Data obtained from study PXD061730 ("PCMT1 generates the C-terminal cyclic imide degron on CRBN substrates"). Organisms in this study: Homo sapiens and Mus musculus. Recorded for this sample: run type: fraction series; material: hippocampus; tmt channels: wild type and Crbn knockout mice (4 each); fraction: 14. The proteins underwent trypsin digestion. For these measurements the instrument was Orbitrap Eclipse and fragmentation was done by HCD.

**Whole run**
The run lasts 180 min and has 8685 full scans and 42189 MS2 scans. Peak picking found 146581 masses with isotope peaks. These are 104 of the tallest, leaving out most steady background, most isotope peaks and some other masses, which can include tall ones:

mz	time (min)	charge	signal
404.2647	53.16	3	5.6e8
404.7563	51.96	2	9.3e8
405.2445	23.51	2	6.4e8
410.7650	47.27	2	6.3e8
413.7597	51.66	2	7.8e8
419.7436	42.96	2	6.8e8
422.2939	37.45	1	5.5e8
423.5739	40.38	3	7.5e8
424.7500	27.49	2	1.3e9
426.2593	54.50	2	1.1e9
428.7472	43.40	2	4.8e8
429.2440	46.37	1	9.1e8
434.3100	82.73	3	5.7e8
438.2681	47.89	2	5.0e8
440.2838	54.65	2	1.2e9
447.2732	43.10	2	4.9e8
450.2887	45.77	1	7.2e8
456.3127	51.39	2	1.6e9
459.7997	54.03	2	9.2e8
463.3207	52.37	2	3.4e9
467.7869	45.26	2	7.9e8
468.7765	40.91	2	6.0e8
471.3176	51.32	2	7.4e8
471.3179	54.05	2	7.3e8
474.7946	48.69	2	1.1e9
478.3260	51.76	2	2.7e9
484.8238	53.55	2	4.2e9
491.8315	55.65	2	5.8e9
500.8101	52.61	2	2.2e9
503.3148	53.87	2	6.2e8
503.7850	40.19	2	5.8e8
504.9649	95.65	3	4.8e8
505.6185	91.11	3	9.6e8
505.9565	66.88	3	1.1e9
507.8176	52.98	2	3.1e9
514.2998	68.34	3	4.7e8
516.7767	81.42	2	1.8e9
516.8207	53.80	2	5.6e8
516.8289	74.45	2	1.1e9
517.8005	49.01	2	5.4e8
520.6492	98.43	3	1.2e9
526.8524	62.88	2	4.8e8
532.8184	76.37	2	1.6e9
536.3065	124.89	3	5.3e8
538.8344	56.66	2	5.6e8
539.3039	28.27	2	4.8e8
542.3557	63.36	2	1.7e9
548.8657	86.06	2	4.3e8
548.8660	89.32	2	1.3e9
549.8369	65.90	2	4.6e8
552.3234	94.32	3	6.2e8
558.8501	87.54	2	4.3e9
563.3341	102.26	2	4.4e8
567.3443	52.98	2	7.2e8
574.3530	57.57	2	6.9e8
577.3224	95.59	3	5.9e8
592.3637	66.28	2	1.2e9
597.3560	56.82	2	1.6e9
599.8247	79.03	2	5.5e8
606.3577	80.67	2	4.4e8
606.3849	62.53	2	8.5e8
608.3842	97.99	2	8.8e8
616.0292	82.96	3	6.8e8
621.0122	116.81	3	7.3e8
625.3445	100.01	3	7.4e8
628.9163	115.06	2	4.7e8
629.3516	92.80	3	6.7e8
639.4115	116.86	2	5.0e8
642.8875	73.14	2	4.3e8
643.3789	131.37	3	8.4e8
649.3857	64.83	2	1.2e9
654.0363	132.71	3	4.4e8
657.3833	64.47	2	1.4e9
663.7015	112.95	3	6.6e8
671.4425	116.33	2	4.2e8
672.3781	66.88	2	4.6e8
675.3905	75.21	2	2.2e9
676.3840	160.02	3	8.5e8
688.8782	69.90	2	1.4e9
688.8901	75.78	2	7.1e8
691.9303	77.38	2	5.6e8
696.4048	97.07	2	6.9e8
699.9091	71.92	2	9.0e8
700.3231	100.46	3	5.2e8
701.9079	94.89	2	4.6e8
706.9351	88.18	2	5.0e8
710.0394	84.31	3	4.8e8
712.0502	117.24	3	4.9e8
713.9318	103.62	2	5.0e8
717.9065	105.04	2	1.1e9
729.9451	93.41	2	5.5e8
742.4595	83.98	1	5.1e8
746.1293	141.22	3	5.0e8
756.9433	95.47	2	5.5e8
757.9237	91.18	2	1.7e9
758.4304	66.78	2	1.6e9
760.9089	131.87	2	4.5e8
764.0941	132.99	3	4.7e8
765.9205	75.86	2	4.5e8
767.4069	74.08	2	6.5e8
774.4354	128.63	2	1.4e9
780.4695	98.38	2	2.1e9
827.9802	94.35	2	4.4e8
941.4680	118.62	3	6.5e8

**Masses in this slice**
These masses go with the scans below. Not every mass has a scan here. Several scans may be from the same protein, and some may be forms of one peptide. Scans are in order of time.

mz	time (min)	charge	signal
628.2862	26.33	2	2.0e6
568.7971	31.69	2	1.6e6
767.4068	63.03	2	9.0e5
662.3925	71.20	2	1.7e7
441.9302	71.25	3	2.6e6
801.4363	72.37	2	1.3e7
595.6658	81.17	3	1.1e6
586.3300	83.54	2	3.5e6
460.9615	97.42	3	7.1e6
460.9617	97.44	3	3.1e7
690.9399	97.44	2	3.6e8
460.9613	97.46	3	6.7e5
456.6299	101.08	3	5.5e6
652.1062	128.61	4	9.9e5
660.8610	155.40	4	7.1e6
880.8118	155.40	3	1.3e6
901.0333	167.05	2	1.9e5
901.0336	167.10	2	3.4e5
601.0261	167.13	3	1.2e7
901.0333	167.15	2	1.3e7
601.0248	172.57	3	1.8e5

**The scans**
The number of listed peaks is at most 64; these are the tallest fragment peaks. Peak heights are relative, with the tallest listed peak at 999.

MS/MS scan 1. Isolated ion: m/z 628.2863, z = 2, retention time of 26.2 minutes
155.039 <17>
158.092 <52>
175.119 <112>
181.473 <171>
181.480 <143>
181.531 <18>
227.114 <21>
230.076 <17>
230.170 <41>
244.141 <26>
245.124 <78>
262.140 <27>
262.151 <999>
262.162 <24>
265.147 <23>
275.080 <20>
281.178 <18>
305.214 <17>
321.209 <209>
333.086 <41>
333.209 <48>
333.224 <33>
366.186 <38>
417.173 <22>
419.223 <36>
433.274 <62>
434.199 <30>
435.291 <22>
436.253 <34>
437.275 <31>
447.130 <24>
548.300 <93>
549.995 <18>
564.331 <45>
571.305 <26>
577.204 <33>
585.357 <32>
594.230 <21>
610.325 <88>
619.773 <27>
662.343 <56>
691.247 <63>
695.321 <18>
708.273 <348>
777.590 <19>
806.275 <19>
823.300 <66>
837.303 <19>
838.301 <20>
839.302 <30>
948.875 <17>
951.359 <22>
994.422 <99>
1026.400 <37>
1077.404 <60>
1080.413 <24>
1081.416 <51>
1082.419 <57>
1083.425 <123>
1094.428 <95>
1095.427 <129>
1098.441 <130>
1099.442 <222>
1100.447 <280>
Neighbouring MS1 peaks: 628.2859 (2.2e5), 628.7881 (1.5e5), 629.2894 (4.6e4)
Interpretation: [+304.2071]-QDNC[+57.0215]GDSR
Confidence: very high
Also possible: -
From: PALM2-AKAP2 fusion protein (Pakap, O54931)
Assignments: 158.092 [y1-NH3+], 175.119 [y1+], 230.076 [DN internal], 244.141 [y2-H2O+], 245.124 [y2-NH3+], 262.151 [y2+], 275.080 [NC[+57.0215] internal], 305.214 [cleaved tag], 333.086 [C[+57.0215]GD internal], 417.173 [y4-NH3+], 433.274 [b1+], 434.199 [y4+], 447.130 [DNC[+57.0215]G internal], 548.300 [b2+], 577.204 [y5-NH3+], 594.230 [y5+], 619.773 [p-NH3++], 662.343 [b3+], 691.247 [y6-NH3+], 708.273 [y6+], 806.275 [y7-NH3+], 823.300 [y7+], 994.422 [b6+]

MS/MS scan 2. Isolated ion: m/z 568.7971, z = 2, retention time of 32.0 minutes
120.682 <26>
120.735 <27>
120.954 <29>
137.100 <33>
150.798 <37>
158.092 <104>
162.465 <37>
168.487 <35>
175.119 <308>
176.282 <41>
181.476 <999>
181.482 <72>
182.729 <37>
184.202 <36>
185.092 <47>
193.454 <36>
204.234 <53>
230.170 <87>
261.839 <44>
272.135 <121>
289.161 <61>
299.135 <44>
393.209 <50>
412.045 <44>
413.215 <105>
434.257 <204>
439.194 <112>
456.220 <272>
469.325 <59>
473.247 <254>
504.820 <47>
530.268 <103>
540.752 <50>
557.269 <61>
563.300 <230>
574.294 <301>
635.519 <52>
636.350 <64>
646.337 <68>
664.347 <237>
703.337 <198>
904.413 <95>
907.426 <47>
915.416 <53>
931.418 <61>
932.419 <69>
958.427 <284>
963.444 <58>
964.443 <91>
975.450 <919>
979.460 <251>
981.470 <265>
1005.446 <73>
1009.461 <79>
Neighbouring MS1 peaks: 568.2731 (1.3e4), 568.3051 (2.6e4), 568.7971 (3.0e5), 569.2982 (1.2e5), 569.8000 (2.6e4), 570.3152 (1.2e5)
Interpretation: [+304.2071]-EETPSNR
Confidence: high
Also possible: -
From: Golgi-specific brefeldin A-resistance guanine nucleotide exchange factor 1 (Gbf1, Q6DFZ1)
Assignments: 158.092 [y1-NH3+], 175.119 [y1+], 272.135 [y2-NH3+], 289.161 [y2+], 299.135 [PSN internal], 434.257 [b1+], 456.220 [y4-NH3+], 473.247 [y4+], 557.269 [y5-NH3+], 563.300 [b2+], 574.294 [y5+], 636.350 [a3+], 646.337 [b3-H2O+], 664.347 [b3+], 703.337 [y6+]

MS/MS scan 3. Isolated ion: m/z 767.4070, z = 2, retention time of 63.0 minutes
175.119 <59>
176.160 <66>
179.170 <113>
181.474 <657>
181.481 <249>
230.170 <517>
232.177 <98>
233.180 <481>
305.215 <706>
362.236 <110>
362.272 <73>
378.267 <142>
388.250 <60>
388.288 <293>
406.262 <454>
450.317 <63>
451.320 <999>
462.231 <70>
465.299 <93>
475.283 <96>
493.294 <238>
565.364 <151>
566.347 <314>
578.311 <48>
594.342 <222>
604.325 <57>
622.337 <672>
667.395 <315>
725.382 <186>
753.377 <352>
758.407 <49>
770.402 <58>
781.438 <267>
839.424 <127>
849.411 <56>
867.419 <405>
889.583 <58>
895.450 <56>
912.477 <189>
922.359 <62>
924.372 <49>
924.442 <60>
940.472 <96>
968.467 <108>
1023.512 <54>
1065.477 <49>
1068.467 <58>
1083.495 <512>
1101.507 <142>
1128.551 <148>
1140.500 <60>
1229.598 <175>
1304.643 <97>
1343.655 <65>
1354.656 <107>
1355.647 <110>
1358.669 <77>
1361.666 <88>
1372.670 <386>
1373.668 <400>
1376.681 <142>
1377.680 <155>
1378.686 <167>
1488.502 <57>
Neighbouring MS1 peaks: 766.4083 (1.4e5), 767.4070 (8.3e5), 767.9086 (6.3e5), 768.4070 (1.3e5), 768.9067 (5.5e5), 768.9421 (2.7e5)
Interpretation: [+304.2071]-TSEMNTDK[+304.2071]
Confidence: very high
Also possible: -
From: 60S ribosomal export protein NMD3 (Nmd3, Q99L48)
Assignments: 305.215 [cleaved tag], 378.267 [a1+], 406.262 [b1+], 451.320 [y1+], 465.299 [a2+], 475.283 [b2-H2O+], 493.294 [b2+], 566.347 [y2+], 594.342 [a3+], 604.325 [b3-H2O+], 622.337 [b3+], 667.395 [y3+], 725.382 [a4+], 753.377 [b4+], 758.407 [p-H2O++], 781.438 [y4+], 839.424 [a5+], 849.411 [b5-H2O+], 867.419 [b5+], 895.450 [y5-NH3+], 912.477 [y5+], 940.472 [a6+], 968.467 [b6+], 1023.512 [y6-H2O+], 1065.477 [b7-H2O+], 1083.495 [b7+], 1128.551 [y7+]

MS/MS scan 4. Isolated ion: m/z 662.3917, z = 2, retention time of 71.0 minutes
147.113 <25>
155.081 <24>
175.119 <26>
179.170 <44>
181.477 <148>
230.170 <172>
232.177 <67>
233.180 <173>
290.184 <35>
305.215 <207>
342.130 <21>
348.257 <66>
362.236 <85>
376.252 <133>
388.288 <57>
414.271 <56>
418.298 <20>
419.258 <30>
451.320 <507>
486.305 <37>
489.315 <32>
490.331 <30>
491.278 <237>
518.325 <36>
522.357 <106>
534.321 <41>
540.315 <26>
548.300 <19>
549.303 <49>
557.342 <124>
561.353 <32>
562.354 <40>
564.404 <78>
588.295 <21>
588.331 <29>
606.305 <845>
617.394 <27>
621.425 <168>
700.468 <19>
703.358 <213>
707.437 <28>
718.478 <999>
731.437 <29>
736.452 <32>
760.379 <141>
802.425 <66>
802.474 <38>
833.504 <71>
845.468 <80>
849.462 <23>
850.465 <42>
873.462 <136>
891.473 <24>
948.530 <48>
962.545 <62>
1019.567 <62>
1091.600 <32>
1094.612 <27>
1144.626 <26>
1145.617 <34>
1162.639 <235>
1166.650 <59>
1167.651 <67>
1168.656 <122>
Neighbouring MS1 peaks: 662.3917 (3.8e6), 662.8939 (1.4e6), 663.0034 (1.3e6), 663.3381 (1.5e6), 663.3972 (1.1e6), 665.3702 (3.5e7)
Interpretation: [+304.2071]-ADDPGIK[+304.2071]
Confidence: very high
Also possible: -
From: Clavesin-1 (Clvs1, Q9D4C9)
Assignments: 155.081 [PG internal], 305.215 [cleaved tag], 348.257 [a1+], 376.252 [b1+], 451.320 [y1+], 491.278 [b2+], 564.404 [y2+], 588.295 [b3-H2O+], 606.305 [b3+], 621.425 [y3+], 700.468 [y4-H2O+], 703.358 [b4+], 718.478 [y4+], 760.379 [b5+], 833.504 [y5+], 845.468 [a6+], 873.462 [b6+], 948.530 [y6+]

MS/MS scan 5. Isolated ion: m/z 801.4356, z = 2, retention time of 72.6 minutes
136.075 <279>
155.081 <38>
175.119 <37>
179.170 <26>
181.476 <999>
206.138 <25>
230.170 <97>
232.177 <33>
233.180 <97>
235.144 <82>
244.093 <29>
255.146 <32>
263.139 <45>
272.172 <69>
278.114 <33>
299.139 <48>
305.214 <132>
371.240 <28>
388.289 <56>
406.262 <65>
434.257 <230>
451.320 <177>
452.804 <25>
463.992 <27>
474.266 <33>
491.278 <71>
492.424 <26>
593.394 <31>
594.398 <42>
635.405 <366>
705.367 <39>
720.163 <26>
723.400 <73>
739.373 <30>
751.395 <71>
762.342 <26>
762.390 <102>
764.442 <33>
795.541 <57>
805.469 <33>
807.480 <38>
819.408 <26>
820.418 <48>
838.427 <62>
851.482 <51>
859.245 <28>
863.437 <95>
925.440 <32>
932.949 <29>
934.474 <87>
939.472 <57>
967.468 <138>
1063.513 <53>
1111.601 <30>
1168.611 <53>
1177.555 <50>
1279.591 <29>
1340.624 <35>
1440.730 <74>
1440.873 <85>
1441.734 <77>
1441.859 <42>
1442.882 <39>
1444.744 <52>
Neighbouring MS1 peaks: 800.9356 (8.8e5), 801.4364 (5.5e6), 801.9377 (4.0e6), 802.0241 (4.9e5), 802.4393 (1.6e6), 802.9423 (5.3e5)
Interpretation: [+304.2071]-EGPYSEPSK[+304.2071]
Confidence: very high
Also possible: -
From: PALM2-AKAP2 fusion protein (Pakap, O54931) (or a close relative)
Assignments: 136.075 [Imm-Y], 305.214 [cleaved tag], 406.262 [a1+], 434.257 [b1+], 451.320 [y1+], 491.278 [b2+], 635.405 [y3+], 723.400 [a4+], 751.395 [b4+], 764.442 [y4+], 820.418 [b5-H2O+], 838.427 [b5+], 851.482 [y5+], 939.472 [a6+], 967.468 [b6+], 1111.601 [y7+], 1168.611 [y8+]

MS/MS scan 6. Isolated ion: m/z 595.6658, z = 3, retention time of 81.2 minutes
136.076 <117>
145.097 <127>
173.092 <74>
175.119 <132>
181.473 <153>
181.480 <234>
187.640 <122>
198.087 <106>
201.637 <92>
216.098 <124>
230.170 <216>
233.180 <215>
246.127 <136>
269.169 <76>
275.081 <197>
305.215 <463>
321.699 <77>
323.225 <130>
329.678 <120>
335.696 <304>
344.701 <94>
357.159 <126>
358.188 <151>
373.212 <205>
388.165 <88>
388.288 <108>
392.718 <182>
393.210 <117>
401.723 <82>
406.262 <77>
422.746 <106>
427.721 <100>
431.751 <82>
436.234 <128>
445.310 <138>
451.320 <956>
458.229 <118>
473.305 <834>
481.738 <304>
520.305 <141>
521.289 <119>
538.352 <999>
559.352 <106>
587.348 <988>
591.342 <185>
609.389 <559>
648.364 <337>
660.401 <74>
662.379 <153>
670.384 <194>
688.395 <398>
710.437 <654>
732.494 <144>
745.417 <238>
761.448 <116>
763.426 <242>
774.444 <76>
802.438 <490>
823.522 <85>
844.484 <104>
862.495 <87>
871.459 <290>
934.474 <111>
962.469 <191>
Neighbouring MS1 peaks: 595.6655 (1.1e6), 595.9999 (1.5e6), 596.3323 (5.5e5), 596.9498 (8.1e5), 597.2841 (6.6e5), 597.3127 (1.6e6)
Interpretation: [+304.2071]-PANTNC[+57.0215]LTASK[+304.2071]
Confidence: very high
Also possible: -
From: Malate dehydrogenase, cytoplasmic (Mdh1, P14152)
Assignments: 145.097 [TA-CO internal], 173.092 [TA internal], 198.087 [NT-H2O internal], 216.098 [NT internal], 275.081 [NC[+57.0215] internal], 305.215 [cleaved tag], 388.165 [NC[+57.0215]L internal], 445.310 [a2+], 451.320 [y1+], 473.305 [b2+], 538.352 [y2+], 559.352 [a3+], 587.348 [b3+], 609.389 [y3+], 660.401 [a4+], 670.384 [b4-H2O+], 688.395 [b4+], 710.437 [y4+], 774.444 [a5+], 802.438 [b5+], 823.522 [y5+], 934.474 [a6+], 962.469 [b6+]

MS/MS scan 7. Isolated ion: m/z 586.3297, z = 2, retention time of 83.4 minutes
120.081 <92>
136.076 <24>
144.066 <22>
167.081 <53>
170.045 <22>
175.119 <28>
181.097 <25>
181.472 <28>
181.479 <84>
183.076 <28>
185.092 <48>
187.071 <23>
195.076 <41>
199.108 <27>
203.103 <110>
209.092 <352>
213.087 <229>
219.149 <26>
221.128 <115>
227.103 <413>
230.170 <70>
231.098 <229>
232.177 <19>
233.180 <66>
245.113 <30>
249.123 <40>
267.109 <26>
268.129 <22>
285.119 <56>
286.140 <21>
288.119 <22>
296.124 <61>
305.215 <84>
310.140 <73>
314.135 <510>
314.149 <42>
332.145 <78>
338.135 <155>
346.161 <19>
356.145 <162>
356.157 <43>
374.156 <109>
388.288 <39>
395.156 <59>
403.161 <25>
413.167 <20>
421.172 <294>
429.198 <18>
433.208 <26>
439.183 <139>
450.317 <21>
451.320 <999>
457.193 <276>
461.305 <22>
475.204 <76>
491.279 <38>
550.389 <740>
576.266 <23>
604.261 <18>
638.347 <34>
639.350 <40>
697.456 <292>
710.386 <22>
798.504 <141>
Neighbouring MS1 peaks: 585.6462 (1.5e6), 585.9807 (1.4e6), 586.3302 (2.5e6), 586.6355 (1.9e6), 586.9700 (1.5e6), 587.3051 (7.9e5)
Interpretation: [+42.0106]-TTETFVK[+304.2071]
Confidence: very high
Also possible: -
From: SOSS complex subunit B1 (Nabp2, Q8R2Y9)
Assignments: 120.081 [Imm-F], 144.066 [b1+], 203.103 [TE-CO internal], 213.087 [TE-H2O internal], 221.128 [TF-CO internal], 227.103 [b2-H2O+], 231.098 [TE internal], 245.113 [b2+], 249.123 [TF internal], 305.215 [cleaved tag], 314.135 [TET-H2O internal], 332.145 [TET internal], 346.161 [a3+], 356.145 [b3-H2O+], 374.156 [b3+], 451.320 [y1+], 457.193 [b4-H2O+], 475.204 [b4+], 550.389 [y2+], 604.261 [b5-H2O+], 697.456 [y3+], 798.504 [y4+]

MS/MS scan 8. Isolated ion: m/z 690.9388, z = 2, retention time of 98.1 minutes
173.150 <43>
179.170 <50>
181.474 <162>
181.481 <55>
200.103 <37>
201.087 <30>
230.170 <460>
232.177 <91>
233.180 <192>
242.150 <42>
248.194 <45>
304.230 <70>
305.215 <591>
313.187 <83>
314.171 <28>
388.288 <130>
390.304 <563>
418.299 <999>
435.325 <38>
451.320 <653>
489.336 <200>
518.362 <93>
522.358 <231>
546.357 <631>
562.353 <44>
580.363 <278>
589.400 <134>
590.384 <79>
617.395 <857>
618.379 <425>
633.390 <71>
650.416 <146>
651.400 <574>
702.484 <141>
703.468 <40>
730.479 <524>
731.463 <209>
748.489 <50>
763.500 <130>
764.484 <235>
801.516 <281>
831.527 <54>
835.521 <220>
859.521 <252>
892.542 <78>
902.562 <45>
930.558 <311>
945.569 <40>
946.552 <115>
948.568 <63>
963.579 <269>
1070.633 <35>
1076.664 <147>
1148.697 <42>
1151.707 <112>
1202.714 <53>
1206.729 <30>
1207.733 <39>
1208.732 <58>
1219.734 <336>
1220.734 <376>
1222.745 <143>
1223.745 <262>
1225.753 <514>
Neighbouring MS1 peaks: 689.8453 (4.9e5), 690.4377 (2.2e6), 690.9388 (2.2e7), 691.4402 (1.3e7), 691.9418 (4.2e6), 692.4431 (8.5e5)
Interpretation: [+304.2071]-LQAIAEK[+304.2071]
Confidence: high
Also possible: -
From: PALM2-AKAP2 fusion protein (Pakap, O54931) (or a close relative)
Assignments: 200.103 [QA internal], 201.087 [AE internal], 305.215 [cleaved tag], 313.187 [QAI internal], 314.171 [IAE internal], 390.304 [a1+], 418.299 [b1+], 451.320 [y1+], 518.362 [a2+], 546.357 [b2+], 562.353 [y2-H2O+], 580.363 [y2+], 589.400 [a3+], 617.395 [b3+], 633.390 [y3-H2O+], 651.400 [y3+], 702.484 [a4+], 730.479 [b4+], 764.484 [y4+], 801.516 [b5+], 835.521 [y5+], 902.562 [a6+], 930.558 [b6+], 945.569 [y6-H2O+], 946.552 [y6-NH3+], 963.579 [y6+]

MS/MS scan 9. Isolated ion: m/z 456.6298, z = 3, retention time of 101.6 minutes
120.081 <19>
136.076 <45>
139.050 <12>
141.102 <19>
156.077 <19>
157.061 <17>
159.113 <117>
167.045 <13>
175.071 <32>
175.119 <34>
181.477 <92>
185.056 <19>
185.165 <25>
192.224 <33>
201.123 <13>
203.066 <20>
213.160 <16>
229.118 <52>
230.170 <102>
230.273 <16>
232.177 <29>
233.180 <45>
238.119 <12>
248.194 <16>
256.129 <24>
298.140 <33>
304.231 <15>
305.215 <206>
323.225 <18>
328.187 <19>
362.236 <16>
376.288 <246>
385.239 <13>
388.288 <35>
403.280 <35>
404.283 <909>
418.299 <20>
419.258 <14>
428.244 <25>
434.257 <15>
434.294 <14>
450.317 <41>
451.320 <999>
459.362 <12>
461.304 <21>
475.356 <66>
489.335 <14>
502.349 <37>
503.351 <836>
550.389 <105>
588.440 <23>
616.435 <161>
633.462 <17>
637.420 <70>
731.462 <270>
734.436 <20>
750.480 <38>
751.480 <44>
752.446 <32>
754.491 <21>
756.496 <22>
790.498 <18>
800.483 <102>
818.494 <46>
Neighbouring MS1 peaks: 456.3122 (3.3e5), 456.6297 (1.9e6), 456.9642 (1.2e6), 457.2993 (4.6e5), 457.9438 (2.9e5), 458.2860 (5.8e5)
Interpretation: [+304.2071]-VVLDSVK[+304.2071]
Confidence: very high
Also possible: -
From: Tubulin-specific chaperone A (Tbca, P48428) (or a close relative)
Assignments: 175.071 [DS-CO internal], 185.056 [DS-H2O internal], 185.165 [VL-CO internal], 201.123 [LD-CO internal], 203.066 [DS internal], 213.160 [VL internal], 229.118 [LD internal], 305.215 [cleaved tag], 328.187 [VLD internal], 376.288 [a1+], 404.283 [b1+], 434.294 [y1-NH3+], 451.320 [y1+], 475.356 [a2+], 503.351 [b2+], 550.389 [y2+], 588.440 [a3+], 616.435 [b3+], 637.420 [y3+], 731.462 [b4+], 734.436 [y4-H2O+], 752.446 [y4+], 790.498 [a5+], 800.483 [b5-H2O+], 818.494 [b5+]

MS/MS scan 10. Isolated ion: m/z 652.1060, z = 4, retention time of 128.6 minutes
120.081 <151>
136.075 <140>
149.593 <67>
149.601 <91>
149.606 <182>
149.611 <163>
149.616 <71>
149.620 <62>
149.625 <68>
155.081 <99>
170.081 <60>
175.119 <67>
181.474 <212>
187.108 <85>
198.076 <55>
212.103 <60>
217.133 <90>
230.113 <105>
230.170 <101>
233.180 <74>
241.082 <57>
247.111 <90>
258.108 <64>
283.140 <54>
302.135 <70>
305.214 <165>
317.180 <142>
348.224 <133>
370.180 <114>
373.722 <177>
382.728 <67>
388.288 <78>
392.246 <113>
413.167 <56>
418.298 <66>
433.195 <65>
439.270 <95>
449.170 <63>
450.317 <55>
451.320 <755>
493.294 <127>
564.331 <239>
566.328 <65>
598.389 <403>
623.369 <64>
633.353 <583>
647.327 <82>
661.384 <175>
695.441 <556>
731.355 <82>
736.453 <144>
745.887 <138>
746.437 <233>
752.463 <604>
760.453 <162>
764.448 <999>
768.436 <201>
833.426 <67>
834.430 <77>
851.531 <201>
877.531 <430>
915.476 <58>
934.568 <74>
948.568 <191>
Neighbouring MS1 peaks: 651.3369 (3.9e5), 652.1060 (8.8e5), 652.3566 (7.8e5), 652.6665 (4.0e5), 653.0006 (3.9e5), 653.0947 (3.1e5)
Interpretation: [+304.2071]-STASLLATQESDVM[+15.9949]VGPFK[+304.2071]
Confidence: very high
Also possible: -
From: PALM2-AKAP2 fusion protein (Pakap, O54931) (or a close relative)
Assignments: 120.081 [Imm-F], 155.081 [GP internal], 212.103 [TQ-H2O internal], 230.113 [TQ internal], 247.111 [VM[+15.9949] internal], 258.108 [QE internal], 302.135 [SDV internal], 305.214 [cleaved tag], 348.224 [y3++], 392.246 [b1+], 449.170 [SDVM[+15.9949] internal], 451.320 [y1+], 493.294 [b2+], 564.331 [b3+], 598.389 [y2+], 633.353 [b4-H2O+], 695.441 [y3+], 736.453 [a5+], 746.437 [b5-H2O+], 752.463 [y4+], 764.448 [b5+], 851.531 [y5+], 877.531 [b6+], 934.568 [y6-CH4SO+], 948.568 [b7+]

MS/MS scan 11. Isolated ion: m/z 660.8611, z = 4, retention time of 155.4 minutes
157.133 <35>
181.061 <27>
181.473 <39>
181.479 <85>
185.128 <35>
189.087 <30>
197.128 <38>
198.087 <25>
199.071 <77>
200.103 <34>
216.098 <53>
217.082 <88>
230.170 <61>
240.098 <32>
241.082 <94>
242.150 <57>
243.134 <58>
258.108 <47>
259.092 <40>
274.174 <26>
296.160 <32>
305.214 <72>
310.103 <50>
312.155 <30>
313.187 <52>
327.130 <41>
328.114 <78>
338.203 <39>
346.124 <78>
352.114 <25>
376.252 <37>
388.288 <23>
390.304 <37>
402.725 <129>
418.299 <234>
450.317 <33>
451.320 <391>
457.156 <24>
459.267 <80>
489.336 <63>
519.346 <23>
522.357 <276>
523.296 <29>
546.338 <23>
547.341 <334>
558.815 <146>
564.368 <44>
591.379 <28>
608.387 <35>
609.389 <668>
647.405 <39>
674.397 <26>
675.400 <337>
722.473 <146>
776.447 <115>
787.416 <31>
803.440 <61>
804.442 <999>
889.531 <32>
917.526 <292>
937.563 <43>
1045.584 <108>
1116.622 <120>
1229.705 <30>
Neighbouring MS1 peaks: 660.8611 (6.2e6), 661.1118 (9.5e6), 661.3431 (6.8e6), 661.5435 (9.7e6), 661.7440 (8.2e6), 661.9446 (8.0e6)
Interpretation: [+304.2071]-LEQEIQALESEESQISAK[+304.2071]
Confidence: very high
Also possible: -
From: PALM2-AKAP2 fusion protein (Pakap, O54931)
Assignments: 157.133 [AL-CO internal], 185.128 [AL internal], 189.087 [ES-CO internal], 198.087 [SQ-H2O internal], 199.071 [ES-H2O internal], 200.103 [QA internal], 216.098 [SQ internal], 217.082 [ES internal], 240.098 [EQ-H2O internal], 241.082 [EE-H2O internal], 242.150 [IQ internal], 243.134 [EI internal], 258.108 [EQ internal], 259.092 [EE internal], 305.214 [cleaved tag], 313.187 [IQA internal], 328.114 [ESE-H2O internal], 346.124 [ESE internal], 390.304 [a1+], 418.299 [b1+], 451.320 [y1+], 519.346 [a2+], 522.357 [y2+], 547.341 [b2+], 591.379 [y3-H2O+], 609.389 [y3+], 647.405 [a3+], 675.400 [b3+], 722.473 [y4+], 776.447 [a4+], 787.416 [b4-NH3+], 804.442 [b4+], 889.531 [a5+], 917.526 [b5+], 937.563 [y6+], 1045.584 [b6+], 1116.622 [b7+], 1229.705 [b8+]

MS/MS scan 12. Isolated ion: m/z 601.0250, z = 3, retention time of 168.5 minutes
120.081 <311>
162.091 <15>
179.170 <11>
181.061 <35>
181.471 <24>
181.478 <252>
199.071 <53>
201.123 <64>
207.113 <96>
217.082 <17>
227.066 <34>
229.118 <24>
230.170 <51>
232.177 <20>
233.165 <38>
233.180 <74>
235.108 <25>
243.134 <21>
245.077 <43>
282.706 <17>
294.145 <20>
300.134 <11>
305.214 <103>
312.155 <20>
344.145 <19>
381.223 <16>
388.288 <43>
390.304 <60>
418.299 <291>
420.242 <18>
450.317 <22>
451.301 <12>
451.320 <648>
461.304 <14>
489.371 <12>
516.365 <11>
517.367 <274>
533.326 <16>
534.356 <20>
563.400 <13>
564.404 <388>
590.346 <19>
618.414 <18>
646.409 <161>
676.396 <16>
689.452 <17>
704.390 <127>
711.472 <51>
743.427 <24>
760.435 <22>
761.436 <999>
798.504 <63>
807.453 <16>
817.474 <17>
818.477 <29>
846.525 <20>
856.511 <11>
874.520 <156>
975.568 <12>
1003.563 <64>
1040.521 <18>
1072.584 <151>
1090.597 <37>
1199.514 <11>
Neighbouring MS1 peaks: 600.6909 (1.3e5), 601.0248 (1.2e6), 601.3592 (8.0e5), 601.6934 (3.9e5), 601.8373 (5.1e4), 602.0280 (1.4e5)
Interpretation: [+304.2071]-LVEDLESFLK[+304.2071]
Confidence: very high
Also possible: -
From: Sodium/potassium-transporting ATPase subunit beta-3 (Atp1b3, P97370)
Assignments: 120.081 [Imm-F], 199.071 [ES-H2O internal], 201.123 [VE-CO internal], 207.113 [SF-CO internal], 217.082 [ES internal], 227.066 [ED-H2O internal], 229.118 [VE internal], 235.108 [SF internal], 243.134 [LE internal], 245.077 [ED internal], 282.706 [y2++], 305.214 [cleaved tag], 344.145 [VED internal], 390.304 [a1+], 418.299 [b1+], 451.320 [y1+], 489.371 [a2+], 517.367 [b2+], 564.404 [y2+], 618.414 [a3+], 646.409 [b3+], 711.472 [y3+], 743.427 [b4-H2O+], 761.436 [b4+], 798.504 [y4+], 846.525 [a5+], 856.511 [b5-H2O+], 874.520 [b5+], 975.568 [a6+], 1003.563 [b6+], 1072.584 [b7-H2O+], 1090.597 [b7+]

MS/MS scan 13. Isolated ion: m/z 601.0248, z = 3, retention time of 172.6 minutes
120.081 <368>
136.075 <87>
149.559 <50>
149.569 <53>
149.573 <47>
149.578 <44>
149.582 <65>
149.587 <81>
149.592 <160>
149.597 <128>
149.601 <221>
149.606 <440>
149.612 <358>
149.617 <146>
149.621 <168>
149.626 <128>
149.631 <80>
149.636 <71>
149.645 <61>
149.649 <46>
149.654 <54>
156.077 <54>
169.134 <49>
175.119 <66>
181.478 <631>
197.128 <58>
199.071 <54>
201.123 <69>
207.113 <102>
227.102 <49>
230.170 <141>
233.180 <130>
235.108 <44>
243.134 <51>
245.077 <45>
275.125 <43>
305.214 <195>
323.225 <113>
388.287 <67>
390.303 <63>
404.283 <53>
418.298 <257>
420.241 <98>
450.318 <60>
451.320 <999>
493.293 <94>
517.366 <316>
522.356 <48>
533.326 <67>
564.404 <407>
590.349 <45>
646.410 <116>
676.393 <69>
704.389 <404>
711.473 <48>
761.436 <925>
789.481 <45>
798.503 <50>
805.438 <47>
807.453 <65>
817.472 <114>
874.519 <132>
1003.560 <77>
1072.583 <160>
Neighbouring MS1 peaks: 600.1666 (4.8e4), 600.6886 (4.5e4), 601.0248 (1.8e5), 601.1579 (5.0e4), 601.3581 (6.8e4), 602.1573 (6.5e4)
The same precursor as scan 12, but 4 min later. Shared peaks include that scan's b3+, b4+, b5+, b6+, y1+, y2+, y3+ and y4+.
Interpretation: [+304.2071]-LVEDLESFLK[+304.2071]
Confidence: very high
Also possible: -
From: Sodium/potassium-transporting ATPase subunit beta-3 (Atp1b3, P97370)
Assignments: 120.081 [Imm-F], 207.113 [SF-CO internal], 235.108 [SF internal], 243.134 [LE internal], 245.077 [ED internal], 305.214 [cleaved tag], 390.303 [a1+], 418.298 [b1+], 451.320 [y1+], 517.366 [b2+], 564.404 [y2+], 646.410 [b3+], 711.473 [y3+], 761.436 [b4+], 798.503 [y4+], 874.519 [b5+], 1003.560 [b6+], 1072.583 [b7-H2O+]

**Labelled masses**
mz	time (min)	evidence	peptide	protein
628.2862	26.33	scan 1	[+304.2071]-QDNC[+57.0215]GDSR	Pakap
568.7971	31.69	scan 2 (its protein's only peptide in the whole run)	[+304.2071]-EETPSNR	Gbf1 (rests on one peptide)
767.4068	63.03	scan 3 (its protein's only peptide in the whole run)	[+304.2071]-TSEMNTDK[+304.2071]	Nmd3 (rests on one peptide)
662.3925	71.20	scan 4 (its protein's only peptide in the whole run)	[+304.2071]-ADDPGIK[+304.2071]	Clvs1 (rests on one peptide)
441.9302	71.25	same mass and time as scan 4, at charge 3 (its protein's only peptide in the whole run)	[+304.2071]-ADDPGIK[+304.2071]	Clvs1 (rests on one peptide)
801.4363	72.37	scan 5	[+304.2071]-EGPYSEPSK[+304.2071]	Pakap (or a close relative)
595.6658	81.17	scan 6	[+304.2071]-PANTNC[+57.0215]LTASK[+304.2071]	Mdh1
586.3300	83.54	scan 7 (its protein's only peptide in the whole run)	[+42.0106]-TTETFVK[+304.2071]	Nabp2 (rests on one peptide)
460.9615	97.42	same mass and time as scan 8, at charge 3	[+304.2071]-LQAIAEK[+304.2071]	Pakap (or a close relative)
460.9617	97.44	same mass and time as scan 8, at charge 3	[+304.2071]-LQAIAEK[+304.2071]	Pakap (or a close relative)
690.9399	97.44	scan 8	[+304.2071]-LQAIAEK[+304.2071]	Pakap (or a close relative)
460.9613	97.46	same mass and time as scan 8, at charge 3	[+304.2071]-LQAIAEK[+304.2071]	Pakap (or a close relative)
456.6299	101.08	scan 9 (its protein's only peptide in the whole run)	[+304.2071]-VVLDSVK[+304.2071]	Tbca (or a close relative) (rests on one peptide)
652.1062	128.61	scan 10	[+304.2071]-STASLLATQESDVM[+15.9949]VGPFK[+304.2071]	Pakap (or a close relative)
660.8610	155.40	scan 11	[+304.2071]-LEQEIQALESEESQISAK[+304.2071]	Pakap
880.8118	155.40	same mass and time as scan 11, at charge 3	[+304.2071]-LEQEIQALESEESQISAK[+304.2071]	Pakap
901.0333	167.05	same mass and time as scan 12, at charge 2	[+304.2071]-LVEDLESFLK[+304.2071]	Atp1b3
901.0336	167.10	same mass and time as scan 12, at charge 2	[+304.2071]-LVEDLESFLK[+304.2071]	Atp1b3
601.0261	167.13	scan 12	[+304.2071]-LVEDLESFLK[+304.2071]	Atp1b3
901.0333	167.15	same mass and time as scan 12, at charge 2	[+304.2071]-LVEDLESFLK[+304.2071]	Atp1b3
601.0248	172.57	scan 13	[+304.2071]-LVEDLESFLK[+304.2071]	Atp1b3

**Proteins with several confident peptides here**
- Scans 1, 5, 8, 10 and 11: 5 peptides of PALM2-AKAP2 fusion protein (Pakap, O54931). These scans cover residues 11-17, 87-104, 175-182, 632-640 and 908-926 of its 1089 residues. 3 of the peptides could also come from a close relative.